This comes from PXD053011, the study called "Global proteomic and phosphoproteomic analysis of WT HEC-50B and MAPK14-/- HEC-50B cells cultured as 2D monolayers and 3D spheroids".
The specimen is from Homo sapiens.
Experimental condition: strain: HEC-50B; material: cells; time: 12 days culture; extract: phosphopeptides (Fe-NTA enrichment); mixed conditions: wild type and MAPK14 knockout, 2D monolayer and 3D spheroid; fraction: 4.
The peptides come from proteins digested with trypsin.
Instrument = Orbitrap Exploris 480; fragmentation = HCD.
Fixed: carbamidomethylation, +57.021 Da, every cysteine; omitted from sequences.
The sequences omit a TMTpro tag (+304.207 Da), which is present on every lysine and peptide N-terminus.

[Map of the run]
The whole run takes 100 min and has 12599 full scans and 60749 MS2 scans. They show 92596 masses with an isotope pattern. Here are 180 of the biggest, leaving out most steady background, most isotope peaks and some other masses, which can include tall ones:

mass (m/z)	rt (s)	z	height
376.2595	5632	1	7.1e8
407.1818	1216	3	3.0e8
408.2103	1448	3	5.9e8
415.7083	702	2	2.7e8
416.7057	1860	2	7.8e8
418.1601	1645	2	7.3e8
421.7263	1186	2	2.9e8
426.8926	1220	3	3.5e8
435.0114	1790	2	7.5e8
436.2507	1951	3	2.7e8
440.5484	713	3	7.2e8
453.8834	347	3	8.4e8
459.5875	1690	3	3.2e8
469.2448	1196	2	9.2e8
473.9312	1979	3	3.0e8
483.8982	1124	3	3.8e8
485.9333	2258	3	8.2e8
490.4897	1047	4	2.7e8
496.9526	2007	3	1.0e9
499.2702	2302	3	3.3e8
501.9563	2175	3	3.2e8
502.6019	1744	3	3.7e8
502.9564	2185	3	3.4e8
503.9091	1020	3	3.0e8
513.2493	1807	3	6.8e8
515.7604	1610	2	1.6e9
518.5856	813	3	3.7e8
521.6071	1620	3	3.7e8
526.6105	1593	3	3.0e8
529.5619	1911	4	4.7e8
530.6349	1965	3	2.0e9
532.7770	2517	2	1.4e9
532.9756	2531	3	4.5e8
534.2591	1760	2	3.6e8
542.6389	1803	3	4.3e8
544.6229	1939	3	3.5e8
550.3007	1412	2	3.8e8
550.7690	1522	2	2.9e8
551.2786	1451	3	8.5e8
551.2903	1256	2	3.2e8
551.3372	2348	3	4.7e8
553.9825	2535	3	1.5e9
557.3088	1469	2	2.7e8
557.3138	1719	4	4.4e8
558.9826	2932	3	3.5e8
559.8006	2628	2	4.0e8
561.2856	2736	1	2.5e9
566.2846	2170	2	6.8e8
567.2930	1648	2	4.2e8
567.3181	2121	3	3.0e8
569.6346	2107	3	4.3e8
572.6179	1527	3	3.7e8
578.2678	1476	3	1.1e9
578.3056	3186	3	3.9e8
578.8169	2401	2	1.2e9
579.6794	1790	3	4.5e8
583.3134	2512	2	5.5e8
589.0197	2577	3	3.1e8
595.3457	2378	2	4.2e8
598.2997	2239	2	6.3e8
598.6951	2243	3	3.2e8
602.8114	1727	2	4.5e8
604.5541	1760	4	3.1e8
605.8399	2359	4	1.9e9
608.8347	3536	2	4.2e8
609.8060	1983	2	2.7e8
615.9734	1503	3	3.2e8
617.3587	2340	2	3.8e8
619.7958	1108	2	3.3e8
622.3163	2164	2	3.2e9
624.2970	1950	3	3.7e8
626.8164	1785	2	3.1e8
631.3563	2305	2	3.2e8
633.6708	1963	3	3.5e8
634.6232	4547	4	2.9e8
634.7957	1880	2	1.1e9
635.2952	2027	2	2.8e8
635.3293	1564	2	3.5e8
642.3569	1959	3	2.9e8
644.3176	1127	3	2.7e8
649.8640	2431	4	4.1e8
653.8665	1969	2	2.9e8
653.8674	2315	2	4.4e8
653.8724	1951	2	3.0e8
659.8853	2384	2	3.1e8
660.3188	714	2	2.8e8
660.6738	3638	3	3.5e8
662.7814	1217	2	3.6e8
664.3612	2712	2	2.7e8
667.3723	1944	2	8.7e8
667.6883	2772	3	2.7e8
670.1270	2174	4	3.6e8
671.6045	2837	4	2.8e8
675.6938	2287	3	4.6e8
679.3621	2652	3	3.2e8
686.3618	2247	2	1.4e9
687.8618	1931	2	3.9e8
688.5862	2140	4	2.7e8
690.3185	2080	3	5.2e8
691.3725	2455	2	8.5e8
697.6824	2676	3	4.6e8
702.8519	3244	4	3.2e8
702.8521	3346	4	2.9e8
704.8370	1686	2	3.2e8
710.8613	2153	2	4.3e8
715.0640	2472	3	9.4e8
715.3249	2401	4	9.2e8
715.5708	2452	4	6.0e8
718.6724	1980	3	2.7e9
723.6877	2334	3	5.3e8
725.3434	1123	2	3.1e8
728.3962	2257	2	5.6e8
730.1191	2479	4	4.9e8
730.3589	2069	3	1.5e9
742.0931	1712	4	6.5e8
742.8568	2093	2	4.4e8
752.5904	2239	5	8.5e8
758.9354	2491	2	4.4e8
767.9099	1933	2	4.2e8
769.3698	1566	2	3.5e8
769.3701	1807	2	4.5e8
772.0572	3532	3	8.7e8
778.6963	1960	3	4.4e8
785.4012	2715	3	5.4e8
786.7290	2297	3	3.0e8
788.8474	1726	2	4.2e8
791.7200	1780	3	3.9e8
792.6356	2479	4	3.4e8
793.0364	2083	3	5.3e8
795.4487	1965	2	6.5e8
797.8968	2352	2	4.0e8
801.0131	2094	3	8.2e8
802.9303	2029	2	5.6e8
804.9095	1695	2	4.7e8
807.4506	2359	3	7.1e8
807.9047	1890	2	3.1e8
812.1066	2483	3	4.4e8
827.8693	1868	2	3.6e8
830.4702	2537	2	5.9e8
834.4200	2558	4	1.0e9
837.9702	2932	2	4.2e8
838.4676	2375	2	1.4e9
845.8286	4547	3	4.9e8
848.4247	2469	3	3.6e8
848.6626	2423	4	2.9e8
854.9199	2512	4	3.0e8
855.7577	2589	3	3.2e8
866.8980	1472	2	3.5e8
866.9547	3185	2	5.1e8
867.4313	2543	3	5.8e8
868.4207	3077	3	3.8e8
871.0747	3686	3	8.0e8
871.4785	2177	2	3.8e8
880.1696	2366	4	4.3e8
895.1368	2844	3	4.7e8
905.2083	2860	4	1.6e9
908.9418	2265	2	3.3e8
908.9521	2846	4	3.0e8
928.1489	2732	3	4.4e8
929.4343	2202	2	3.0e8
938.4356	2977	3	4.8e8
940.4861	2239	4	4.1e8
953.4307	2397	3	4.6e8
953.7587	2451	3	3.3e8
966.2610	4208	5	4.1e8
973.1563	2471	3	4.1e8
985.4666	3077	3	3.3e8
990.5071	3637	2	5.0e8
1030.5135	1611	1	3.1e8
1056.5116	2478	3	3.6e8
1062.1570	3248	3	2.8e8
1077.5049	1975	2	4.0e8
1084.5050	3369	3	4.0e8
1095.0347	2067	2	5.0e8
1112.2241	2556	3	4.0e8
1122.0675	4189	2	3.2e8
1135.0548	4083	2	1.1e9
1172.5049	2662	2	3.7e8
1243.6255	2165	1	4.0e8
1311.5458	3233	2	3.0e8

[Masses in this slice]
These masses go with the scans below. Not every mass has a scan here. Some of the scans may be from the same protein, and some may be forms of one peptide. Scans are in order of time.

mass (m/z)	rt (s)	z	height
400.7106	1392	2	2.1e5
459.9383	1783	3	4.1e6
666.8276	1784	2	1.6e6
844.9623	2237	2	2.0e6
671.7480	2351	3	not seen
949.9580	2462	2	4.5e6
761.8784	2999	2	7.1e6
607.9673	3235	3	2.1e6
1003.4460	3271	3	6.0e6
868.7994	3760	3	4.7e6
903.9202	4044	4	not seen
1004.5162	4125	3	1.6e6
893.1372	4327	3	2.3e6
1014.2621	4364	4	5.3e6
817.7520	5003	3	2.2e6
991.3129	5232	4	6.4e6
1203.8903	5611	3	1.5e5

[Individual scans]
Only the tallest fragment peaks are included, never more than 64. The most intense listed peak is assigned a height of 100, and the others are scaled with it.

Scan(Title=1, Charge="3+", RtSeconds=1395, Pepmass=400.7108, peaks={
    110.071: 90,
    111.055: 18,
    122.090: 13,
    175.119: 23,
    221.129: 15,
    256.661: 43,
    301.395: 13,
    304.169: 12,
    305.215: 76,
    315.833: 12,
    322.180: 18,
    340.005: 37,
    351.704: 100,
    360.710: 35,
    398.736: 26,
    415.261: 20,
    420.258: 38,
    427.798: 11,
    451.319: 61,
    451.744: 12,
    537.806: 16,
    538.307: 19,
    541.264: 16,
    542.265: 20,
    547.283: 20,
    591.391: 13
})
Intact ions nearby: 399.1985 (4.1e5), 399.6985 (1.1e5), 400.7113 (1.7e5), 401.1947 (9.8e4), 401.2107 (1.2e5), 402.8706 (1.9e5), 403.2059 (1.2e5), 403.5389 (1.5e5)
Best match: none found

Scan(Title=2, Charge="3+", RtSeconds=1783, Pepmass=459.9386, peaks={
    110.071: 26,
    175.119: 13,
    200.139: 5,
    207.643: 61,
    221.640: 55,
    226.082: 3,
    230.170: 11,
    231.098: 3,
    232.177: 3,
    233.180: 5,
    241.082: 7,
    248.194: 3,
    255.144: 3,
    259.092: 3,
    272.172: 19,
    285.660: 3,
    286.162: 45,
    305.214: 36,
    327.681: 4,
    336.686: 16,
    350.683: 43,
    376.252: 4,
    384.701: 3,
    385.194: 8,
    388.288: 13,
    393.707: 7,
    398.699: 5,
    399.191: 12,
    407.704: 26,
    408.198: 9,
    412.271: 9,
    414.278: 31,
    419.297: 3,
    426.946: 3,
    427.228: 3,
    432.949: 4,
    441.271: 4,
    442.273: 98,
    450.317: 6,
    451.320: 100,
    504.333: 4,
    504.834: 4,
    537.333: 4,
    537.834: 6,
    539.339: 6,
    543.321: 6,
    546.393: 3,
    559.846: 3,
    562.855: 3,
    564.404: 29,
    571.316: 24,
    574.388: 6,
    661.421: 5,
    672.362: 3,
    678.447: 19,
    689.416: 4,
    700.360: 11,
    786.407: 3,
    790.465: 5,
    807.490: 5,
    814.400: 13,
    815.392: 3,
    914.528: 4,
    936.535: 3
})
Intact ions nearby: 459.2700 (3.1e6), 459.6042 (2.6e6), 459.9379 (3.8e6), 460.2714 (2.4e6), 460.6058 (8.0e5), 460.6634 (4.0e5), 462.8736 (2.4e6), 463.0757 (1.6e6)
Best match: unidentified

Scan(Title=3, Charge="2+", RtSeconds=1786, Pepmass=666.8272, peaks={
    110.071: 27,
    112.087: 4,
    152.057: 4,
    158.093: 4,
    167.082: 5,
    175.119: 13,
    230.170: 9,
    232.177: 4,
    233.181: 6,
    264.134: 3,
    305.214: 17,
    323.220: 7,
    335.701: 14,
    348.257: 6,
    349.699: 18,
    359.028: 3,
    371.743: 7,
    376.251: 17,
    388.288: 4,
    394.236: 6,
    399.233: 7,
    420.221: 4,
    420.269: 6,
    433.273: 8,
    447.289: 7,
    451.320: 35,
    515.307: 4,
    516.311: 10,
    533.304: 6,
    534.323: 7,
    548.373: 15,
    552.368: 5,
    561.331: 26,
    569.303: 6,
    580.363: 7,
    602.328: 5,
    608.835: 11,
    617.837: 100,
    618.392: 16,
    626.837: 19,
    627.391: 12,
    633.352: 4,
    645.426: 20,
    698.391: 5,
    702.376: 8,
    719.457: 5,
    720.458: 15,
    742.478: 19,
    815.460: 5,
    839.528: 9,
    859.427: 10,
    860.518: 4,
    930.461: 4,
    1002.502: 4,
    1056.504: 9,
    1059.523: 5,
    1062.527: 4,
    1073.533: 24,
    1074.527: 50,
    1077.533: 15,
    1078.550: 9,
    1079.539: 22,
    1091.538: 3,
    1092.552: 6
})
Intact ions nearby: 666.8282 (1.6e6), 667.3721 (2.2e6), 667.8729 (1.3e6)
Best match: AAGES[Phospho]LSGTR
Confidence in the match: probable
Annotation:
112.087 R-17 immonium
158.093 y1-17
175.119 y1
305.214 whole tag
348.257 a1
376.251 b1
420.221 y4
447.289 b2
533.304 y5
602.328 y6-98
617.837 precursor-98^2+
633.352 b4
702.376 b5-98
815.460 b6-98
859.427 y9-98

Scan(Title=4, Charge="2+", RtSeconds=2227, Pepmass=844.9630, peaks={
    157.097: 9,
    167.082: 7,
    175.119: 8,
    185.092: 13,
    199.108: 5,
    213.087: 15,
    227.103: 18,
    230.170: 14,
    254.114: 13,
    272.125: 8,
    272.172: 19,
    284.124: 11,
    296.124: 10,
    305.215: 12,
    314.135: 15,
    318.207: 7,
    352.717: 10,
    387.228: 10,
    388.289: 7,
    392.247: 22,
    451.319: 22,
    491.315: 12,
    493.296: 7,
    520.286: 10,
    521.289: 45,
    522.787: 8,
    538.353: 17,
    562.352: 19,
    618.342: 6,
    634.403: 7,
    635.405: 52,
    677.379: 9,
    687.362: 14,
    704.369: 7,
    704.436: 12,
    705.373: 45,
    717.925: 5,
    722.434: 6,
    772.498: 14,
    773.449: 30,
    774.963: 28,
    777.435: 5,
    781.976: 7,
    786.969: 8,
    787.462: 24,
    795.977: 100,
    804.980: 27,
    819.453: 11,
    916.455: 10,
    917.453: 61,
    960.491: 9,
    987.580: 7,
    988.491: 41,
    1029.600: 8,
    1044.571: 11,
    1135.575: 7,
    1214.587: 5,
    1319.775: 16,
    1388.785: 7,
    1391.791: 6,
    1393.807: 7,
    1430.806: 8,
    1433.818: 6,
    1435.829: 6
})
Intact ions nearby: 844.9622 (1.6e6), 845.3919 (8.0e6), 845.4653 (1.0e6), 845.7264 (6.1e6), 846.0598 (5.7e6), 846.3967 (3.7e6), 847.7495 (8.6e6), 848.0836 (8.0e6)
Best match: SVAPLPPQRS[Phospho]PR
Confidence in the match: confident
Annotation:
175.119 y1
272.172 y2
305.215 whole tag
392.247 b1
491.315 b2
562.352 b3
795.977 precursor-98^2+
819.453 y7-98
1029.600 y9-98
1319.775 b10-98

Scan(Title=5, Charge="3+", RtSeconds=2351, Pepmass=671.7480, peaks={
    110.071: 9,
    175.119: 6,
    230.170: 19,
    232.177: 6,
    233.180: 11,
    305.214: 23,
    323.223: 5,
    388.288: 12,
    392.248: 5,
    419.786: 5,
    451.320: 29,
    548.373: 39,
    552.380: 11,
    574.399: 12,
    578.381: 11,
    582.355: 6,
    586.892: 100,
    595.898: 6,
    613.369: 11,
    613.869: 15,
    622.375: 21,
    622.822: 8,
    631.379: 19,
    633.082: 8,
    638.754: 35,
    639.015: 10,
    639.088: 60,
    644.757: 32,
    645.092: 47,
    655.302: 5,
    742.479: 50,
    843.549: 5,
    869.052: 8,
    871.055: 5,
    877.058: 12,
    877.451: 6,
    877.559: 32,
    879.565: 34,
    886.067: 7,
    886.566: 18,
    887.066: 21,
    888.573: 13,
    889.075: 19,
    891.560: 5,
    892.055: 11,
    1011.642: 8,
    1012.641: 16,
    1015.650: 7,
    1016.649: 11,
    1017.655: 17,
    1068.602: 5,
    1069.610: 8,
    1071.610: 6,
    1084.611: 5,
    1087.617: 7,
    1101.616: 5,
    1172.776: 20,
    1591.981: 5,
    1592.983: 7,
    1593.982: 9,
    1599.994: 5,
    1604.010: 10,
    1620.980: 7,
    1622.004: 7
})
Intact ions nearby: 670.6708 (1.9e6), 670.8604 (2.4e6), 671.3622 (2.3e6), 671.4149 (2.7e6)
Best match: LRPKS[Phospho]PPPK via the M+1 peak
Confidence in the match: confident
Annotation:
305.214 whole tag
451.320 y1
548.373 y2
552.380 b4^2+
574.399 b2
586.892 b5-98^2+
638.754 precursor-98^3+
639.088 precursor-98^3+ iso1
742.479 y4
1172.776 b5-98

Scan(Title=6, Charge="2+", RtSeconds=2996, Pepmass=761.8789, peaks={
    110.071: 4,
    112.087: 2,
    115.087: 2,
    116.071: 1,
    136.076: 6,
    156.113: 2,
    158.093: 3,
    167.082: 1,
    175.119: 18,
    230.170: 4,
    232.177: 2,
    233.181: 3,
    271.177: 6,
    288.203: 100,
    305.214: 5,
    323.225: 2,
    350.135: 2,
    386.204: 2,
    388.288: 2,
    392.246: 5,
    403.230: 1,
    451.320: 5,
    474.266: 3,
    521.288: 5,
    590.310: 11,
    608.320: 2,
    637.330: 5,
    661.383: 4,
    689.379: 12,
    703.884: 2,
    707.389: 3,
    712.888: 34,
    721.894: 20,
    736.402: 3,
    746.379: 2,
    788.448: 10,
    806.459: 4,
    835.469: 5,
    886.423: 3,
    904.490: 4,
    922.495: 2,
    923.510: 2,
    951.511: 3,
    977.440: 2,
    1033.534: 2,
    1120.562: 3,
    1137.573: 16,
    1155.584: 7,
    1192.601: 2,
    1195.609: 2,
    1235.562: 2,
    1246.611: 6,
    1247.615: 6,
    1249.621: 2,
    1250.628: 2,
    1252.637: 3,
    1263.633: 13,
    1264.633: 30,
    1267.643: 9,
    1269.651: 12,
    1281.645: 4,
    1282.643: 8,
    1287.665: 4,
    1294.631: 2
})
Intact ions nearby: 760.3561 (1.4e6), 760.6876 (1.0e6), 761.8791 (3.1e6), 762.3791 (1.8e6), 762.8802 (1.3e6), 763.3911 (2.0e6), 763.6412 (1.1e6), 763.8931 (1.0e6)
Best match: SES[Phospho]VVYADIR
Confidence in the match: confident
Annotation:
112.087 R-17 immonium
136.076 Y immonium
158.093 y1-17
175.119 y1
271.177 y2-17
288.203 y2
305.214 whole tag
350.135 internal-YAD
386.204 y3-17
392.246 b1
403.230 y3
474.266 y4
521.288 b2
590.310 b3-98
637.330 y5
689.379 b4-98
712.888 precursor-98^2+
736.402 y6
788.448 b5-98
835.469 y7
886.423 b5
904.490 y8-98
951.511 b6-98
1033.534 y9-98
1137.573 b8-98
1235.562 b8

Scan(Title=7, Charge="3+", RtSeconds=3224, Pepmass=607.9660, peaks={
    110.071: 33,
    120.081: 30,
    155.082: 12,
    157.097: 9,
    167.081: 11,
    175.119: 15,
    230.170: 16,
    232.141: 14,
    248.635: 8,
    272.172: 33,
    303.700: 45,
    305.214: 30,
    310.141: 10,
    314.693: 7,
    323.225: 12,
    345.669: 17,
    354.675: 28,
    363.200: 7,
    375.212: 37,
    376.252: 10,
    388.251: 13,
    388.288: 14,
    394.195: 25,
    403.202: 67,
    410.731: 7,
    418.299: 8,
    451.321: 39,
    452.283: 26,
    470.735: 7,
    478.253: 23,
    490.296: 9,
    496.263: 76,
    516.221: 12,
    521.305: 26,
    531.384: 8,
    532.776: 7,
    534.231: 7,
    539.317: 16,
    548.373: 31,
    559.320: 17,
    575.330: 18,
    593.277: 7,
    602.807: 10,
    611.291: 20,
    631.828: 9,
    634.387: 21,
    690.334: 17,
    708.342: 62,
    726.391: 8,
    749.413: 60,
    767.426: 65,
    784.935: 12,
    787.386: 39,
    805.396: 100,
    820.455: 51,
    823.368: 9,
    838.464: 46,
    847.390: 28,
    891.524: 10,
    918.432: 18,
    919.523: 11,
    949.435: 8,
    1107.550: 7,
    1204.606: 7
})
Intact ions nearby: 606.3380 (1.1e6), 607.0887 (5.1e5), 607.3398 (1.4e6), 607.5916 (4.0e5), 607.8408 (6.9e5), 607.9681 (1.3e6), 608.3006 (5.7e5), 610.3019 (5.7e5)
Best match: FS[Phospho]LDAVPPDHSPR
Confidence in the match: confident
Annotation:
110.071 H immonium
120.081 F immonium
175.119 y1
248.635 y4^2+
272.172 y2
305.214 whole tag
310.141 internal-PPD
345.669 y6-18^2+
354.675 y6^2+
394.195 y7-18^2+
403.202 y7^2+
452.283 b1
478.253 y4-18
496.263 y4
521.305 b2-98
534.231 internal-PPDHS
593.277 y5-18
611.291 y5
634.387 b3-98
690.334 y6-18
708.342 y6
749.413 b4-98
787.386 y7-18
805.396 y7
820.455 b5-98
847.390 b4
918.432 b5
919.523 b6-98

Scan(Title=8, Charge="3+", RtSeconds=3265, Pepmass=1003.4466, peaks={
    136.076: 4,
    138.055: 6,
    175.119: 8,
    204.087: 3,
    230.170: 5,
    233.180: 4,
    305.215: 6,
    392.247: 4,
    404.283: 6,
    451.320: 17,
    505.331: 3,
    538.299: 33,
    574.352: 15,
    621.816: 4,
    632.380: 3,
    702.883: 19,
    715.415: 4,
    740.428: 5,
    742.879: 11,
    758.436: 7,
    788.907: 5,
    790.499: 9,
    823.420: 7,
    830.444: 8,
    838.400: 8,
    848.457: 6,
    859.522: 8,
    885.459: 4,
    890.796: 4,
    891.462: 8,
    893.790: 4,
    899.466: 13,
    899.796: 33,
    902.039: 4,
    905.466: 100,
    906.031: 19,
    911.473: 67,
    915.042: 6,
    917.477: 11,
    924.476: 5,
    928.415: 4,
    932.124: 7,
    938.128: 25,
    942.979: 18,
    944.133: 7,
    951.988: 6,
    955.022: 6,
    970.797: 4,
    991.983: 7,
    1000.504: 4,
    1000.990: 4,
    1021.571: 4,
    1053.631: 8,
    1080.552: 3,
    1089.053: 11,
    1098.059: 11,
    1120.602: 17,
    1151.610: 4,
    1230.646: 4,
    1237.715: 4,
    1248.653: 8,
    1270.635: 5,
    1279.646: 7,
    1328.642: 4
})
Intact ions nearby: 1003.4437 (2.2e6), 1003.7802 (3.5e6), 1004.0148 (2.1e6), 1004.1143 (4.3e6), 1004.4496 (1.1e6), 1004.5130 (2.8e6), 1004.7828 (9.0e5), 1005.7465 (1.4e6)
Best match: GNRT[Phospho]DGS[Phospho]IS[Phospho]GDRQPVTVADYISR
Confidence in the match: probable
Annotation:
136.076 Y immonium
175.119 y1
305.215 whole tag
538.299 y4
632.380 b3
702.883 y12^2+
715.415 b4-98
788.907 y14^2+
823.420 y7
830.444 b5-98
924.476 y8
928.415 b5
970.797 precursor-98^3+
991.983 y18-98^2+
1120.602 y10
1230.646 y11-18
1248.653 y11

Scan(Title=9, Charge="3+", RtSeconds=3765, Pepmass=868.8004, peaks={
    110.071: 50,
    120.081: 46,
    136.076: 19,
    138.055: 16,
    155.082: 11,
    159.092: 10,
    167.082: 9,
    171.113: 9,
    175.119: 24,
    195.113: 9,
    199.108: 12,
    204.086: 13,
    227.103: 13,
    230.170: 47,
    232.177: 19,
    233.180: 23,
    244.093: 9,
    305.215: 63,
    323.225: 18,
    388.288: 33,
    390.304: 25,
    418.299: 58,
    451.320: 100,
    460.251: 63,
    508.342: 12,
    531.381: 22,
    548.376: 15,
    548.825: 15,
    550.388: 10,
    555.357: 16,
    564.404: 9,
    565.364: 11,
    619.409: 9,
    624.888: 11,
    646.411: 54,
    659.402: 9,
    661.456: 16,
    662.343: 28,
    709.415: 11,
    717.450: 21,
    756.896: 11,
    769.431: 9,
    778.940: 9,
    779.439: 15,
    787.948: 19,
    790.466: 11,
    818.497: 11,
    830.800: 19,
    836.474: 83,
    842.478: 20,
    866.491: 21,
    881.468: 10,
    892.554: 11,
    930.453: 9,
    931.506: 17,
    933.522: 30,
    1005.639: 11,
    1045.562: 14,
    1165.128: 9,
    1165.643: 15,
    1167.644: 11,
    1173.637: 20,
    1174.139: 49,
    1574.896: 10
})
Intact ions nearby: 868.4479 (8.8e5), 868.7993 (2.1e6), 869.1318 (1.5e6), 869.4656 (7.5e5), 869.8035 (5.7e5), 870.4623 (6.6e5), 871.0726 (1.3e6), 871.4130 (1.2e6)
Best match: ILDATDQES[Phospho]LELKPTSR
Confidence in the match: confident
Annotation:
175.119 y1
305.215 whole tag
390.304 a1
418.299 b1
460.251 y4
531.381 b2
646.411 b3
717.450 b4
818.497 b5
892.554 y5
933.522 b6
1005.639 y6

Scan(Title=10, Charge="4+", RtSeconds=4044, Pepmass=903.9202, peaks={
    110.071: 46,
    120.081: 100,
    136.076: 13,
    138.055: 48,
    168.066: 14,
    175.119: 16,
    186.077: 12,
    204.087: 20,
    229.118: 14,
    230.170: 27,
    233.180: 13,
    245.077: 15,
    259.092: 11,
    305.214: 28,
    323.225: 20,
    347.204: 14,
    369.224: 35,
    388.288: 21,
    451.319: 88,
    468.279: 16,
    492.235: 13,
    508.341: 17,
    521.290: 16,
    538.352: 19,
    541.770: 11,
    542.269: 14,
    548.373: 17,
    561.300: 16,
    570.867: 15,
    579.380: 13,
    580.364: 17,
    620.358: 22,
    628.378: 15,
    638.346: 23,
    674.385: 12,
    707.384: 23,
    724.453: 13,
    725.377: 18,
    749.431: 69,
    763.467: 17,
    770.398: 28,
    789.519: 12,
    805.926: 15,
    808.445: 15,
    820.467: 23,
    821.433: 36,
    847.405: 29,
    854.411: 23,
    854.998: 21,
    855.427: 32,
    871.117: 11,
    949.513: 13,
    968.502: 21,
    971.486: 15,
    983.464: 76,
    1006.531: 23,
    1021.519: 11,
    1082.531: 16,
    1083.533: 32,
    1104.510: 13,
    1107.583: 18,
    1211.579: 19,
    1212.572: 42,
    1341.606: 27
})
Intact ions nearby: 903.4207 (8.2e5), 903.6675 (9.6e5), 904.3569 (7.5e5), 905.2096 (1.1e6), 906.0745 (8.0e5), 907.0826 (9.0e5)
Best match: YSSQFGGGSQYAYFHEEDESSFQLVDTAR via the M+3 peak
Confidence in the match: probable
Annotation:
110.071 H immonium
120.081 F immonium
136.076 Y immonium
175.119 y1
305.214 whole tag
347.204 y3
468.279 b1
561.300 y5
674.385 y6
770.398 b4
949.513 y8

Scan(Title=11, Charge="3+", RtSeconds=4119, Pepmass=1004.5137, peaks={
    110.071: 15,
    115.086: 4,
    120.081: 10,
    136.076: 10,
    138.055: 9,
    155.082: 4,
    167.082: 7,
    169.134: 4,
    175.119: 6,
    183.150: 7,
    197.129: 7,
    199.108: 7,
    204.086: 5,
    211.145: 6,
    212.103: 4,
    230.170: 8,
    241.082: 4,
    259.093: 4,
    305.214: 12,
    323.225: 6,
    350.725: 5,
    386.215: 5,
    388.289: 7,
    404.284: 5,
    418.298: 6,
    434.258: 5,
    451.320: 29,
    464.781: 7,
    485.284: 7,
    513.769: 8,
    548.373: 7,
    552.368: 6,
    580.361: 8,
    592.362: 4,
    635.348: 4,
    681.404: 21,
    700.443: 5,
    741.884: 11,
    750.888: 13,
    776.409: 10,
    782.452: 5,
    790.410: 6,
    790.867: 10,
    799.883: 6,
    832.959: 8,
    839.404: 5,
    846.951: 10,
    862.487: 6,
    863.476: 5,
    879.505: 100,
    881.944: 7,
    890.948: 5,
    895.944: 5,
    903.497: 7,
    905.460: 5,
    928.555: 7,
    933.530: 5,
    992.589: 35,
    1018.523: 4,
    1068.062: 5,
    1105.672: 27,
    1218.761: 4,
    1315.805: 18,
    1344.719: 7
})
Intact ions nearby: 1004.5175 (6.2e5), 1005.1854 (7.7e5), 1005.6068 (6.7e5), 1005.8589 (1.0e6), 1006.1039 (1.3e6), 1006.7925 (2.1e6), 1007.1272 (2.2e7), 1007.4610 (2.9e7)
Best match: VRAS[Phospho]LDSAGGSGSS[Phospho]PILLPTPVVGGPR
Confidence in the match: probable
Alternatives: VRAS[Phospho]LDSAGGSGS[Phospho]SPILLPTPVVGGPR (unlikely)
Annotation (best match):
155.082 internal-GP
169.134 internal-PV-28
175.119 y1
183.150 internal-PI-28
197.129 internal-PV
199.108 internal-PT
211.145 internal-PI
212.103 internal-GGP
305.214 whole tag
350.725 b4-98^2+
386.215 y4
404.284 b1
464.781 b6-98^2+
485.284 y5
513.769 b6^2+
681.404 y7
700.443 b4-98
782.452 y8
799.883 b14-98^2+
862.487 y9-17
879.505 y9
905.460 y19-18^2+
928.555 b6-98
992.589 y10
1105.672 y11
1218.761 y12
1315.805 y13
1344.719 b12-98

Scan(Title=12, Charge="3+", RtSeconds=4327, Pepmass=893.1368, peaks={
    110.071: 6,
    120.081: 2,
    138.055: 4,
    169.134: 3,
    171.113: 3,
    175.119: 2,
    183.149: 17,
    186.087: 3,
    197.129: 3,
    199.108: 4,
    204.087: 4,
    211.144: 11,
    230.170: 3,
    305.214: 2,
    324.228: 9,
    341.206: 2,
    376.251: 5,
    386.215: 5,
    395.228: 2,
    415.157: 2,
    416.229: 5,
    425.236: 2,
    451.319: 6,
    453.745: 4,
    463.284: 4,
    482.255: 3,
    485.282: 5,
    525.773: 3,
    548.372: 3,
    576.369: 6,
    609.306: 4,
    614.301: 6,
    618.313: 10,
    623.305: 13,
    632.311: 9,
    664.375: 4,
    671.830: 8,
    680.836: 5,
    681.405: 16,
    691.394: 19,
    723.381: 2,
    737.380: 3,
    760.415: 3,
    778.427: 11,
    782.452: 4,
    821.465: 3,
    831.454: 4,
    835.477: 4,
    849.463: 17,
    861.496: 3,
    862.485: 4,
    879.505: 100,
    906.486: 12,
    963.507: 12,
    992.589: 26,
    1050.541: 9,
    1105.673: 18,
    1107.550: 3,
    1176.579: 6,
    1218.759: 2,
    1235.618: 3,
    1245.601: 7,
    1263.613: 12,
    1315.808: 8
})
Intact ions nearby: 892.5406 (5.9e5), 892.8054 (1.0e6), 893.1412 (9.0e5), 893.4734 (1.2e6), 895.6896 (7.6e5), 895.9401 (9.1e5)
Best match: ASLDSAGGSGSS[Phospho]PILLPTPVVGGPR via the M+1 peak
Confidence in the match: possible
Alternatives: ASLDSAGGSGS[Phospho]SPILLPTPVVGGPR via the M+1 peak (possible)
Annotation (best match):
169.134 internal-PV-28
171.113 internal-PT-28
175.119 y1
183.149 internal-PI-28
186.087 internal-AGG
197.129 internal-PV
199.108 internal-PT
211.144 internal-PI
305.214 whole tag
324.228 internal-PIL
341.206 y7^2+
376.251 b1
386.215 y4
395.228 internal-PTPV
463.284 b2
485.282 y5
548.372 a3
576.369 b3
664.375 y7-17
681.405 y7
691.394 b4
760.415 b5-18
778.427 b5
782.452 y8
821.465 a6
831.454 b6-18
849.463 b6
861.496 y9-18
862.485 y9-17
879.505 y9
906.486 b7
963.507 b8
992.589 y10
1050.541 b9
1105.673 y11
1176.579 b11-18
1218.759 y12
1263.613 b12-98
1315.808 y13

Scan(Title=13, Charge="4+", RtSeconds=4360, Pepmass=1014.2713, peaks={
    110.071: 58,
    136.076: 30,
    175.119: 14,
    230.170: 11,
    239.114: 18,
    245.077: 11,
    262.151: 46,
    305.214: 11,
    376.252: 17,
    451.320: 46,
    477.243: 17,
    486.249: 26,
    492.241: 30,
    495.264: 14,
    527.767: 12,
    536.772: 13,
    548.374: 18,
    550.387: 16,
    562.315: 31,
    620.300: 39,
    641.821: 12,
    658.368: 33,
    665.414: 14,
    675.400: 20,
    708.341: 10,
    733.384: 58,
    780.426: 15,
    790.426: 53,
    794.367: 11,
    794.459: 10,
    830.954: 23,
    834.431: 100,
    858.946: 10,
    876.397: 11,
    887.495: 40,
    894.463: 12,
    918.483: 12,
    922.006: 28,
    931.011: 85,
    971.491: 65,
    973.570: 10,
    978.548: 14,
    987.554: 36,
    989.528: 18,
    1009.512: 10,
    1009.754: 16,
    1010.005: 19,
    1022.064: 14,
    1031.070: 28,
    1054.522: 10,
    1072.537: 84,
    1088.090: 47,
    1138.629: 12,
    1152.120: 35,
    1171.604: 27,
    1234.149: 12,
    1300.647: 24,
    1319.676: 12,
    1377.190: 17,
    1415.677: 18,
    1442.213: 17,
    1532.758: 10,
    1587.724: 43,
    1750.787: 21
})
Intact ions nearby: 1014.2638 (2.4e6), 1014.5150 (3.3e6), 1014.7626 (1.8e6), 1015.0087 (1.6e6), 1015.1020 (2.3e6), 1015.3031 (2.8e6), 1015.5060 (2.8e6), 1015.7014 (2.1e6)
Best match: AGELDQALGRPFTLSISNQYGDDEVTHTLQTESR via the M+1 peak
Confidence in the match: probable
Annotation:
110.071 H immonium
136.076 Y immonium
175.119 y1
239.114 internal-TH
245.077 internal-DE
262.151 y2
305.214 whole tag
376.252 b1
477.243 y8-18^2+
486.249 y8^2+
492.241 y4
527.767 y9-18^2+
536.772 y9^2+
562.315 b3
620.300 y5
641.821 y11-18^2+
658.368 b10^2+
675.400 b4
708.341 y12^2+
733.384 y6
780.426 b12^2+
790.426 b5
794.367 y14^2+
830.954 b13^2+
834.431 y7
887.495 b14^2+
918.483 b6
922.006 b15-18^2+
931.011 b15^2+
971.491 y8
978.548 b16-18^2+
987.554 b16^2+
989.528 b7
1009.512 precursor-18^4+
1009.754 precursor-17^4+
1010.005 precursor-17^4+ iso1
1022.064 b17-18^2+
1031.070 b17^2+
1054.522 y9-18
1072.537 y9
1088.090 b18^2+
1152.120 b19^2+
1171.604 y10
1300.647 y11
1319.676 b22^2+
1377.190 b23^2+
1415.677 y12
1532.758 y27^2+
1587.724 y14
1750.787 y15

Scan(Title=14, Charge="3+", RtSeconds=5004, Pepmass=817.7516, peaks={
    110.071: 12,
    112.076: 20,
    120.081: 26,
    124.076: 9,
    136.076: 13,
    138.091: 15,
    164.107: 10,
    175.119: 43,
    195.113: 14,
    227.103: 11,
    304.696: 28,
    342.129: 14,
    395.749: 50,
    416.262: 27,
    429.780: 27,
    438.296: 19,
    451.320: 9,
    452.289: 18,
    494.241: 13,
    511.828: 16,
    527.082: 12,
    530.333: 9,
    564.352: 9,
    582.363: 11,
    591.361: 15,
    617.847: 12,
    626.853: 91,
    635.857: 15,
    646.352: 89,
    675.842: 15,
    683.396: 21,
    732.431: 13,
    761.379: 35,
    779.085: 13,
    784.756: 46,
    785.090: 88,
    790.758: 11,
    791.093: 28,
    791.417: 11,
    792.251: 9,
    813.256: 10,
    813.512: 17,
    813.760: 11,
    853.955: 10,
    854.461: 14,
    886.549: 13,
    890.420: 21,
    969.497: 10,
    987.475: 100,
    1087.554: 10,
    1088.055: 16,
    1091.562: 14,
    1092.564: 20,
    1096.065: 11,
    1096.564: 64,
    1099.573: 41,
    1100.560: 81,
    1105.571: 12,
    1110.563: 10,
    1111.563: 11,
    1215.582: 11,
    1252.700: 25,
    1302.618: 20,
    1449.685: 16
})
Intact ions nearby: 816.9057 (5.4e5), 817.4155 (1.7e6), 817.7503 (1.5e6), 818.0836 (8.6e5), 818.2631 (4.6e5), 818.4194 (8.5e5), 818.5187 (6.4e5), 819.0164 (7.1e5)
Best match: FRLS[Phospho]LFSDLPEDTELQR via the M+1 peak
Confidence in the match: confident
Annotation:
120.081 F immonium
175.119 y1
227.103 internal-PE
304.696 b2^2+
342.129 internal-PED
395.749 b4-98^2+
416.262 y3
494.241 y8^2+
591.361 b2-17
626.853 b8-98^2+
646.352 y5
675.842 b8^2+
683.396 b9-98^2+
761.379 y6
784.756 precursor-98^3+
785.090 precursor-98^3+ iso1
853.955 b12-98^2+
854.461 b12-98^2+ iso1
890.420 y7
987.475 y8
1100.560 y9
1215.582 y10
1252.700 b8-98
1302.618 y11
1449.685 y12

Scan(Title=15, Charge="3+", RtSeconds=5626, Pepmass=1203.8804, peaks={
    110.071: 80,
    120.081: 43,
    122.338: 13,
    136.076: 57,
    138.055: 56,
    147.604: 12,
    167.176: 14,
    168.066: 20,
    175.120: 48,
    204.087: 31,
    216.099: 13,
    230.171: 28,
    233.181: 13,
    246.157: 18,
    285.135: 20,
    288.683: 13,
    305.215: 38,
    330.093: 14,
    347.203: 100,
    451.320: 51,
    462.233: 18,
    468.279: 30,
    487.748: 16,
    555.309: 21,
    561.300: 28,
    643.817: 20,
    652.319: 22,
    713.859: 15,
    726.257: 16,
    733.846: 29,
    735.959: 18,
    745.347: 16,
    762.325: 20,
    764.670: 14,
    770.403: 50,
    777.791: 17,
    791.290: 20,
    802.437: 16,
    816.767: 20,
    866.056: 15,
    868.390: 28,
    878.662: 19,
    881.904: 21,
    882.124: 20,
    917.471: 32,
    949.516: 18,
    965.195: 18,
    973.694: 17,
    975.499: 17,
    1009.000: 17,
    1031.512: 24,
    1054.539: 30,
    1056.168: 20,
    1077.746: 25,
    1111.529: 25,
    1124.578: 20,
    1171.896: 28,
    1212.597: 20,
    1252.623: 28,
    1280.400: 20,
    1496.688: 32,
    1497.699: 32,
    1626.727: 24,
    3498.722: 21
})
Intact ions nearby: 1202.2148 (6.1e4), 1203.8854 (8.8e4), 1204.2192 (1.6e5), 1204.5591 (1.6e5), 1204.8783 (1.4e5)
Best match: YSSQFGGGSQYAYFHEEDESSFQLVDTAR
Confidence in the match: confident
Annotation:
110.071 H immonium
120.081 F immonium
136.076 Y immonium
175.120 y1
246.157 y2
305.215 whole tag
347.203 y3
462.233 y4
468.279 b1
555.309 b2
561.300 y5
770.403 b4
802.437 y7
881.904 y15^2+
917.471 b5
949.516 y8
1031.512 b7
1252.623 y11
1496.688 y13
1497.699 y13 iso1

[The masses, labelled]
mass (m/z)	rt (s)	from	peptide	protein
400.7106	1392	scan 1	unlabelled	-
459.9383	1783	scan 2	unlabelled	-
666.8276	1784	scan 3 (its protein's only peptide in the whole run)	AAGES[Phospho]LSGTR	TBC1D10A (rests on one peptide)
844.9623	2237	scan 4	SVAPLPPQRS[Phospho]PR	RTKN
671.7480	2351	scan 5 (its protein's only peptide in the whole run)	LRPKS[Phospho]PPPK via the M+1 peak	METTL14 (rests on one peptide)
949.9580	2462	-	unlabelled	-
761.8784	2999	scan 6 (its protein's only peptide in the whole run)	SES[Phospho]VVYADIR	MPZL1 (rests on one peptide)
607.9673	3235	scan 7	FS[Phospho]LDAVPPDHSPR	RTKN
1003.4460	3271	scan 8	GNRT[Phospho]DGS[Phospho]IS[Phospho]GDRQPVTVADYISR	FXR2
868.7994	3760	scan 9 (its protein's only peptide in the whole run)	ILDATDQES[Phospho]LELKPTSR	KIAA0319L (rests on one peptide)
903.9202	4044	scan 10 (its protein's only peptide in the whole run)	YSSQFGGGSQYAYFHEEDESSFQLVDTAR via the M+3 peak	EIF3D (rests on one peptide)
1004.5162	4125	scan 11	VRAS[Phospho]LDSAGGSGSS[Phospho]PILLPTPVVGGPR (site uncertain)	RTKN
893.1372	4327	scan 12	ASLDSAGGSGSS[Phospho]PILLPTPVVGGPR via the M+1 peak (site uncertain)	RTKN
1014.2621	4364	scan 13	AGELDQALGRPFTLSISNQYGDDEVTHTLQTESR via the M+1 peak	RTKN
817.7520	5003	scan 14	FRLS[Phospho]LFSDLPEDTELQR via the M+1 peak	RTKN
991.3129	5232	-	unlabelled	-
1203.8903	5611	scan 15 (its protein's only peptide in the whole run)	YSSQFGGGSQYAYFHEEDESSFQLVDTAR	EIF3D (rests on one peptide)

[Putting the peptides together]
- Scans 4, 7, 11, 12, 13 and 14: 6 peptides of Rhotekin (RTKN, Q9BST9). These scans cover residues 27-43, 229-255, 368-401, 519-531 and 534-545 of its 563 residues.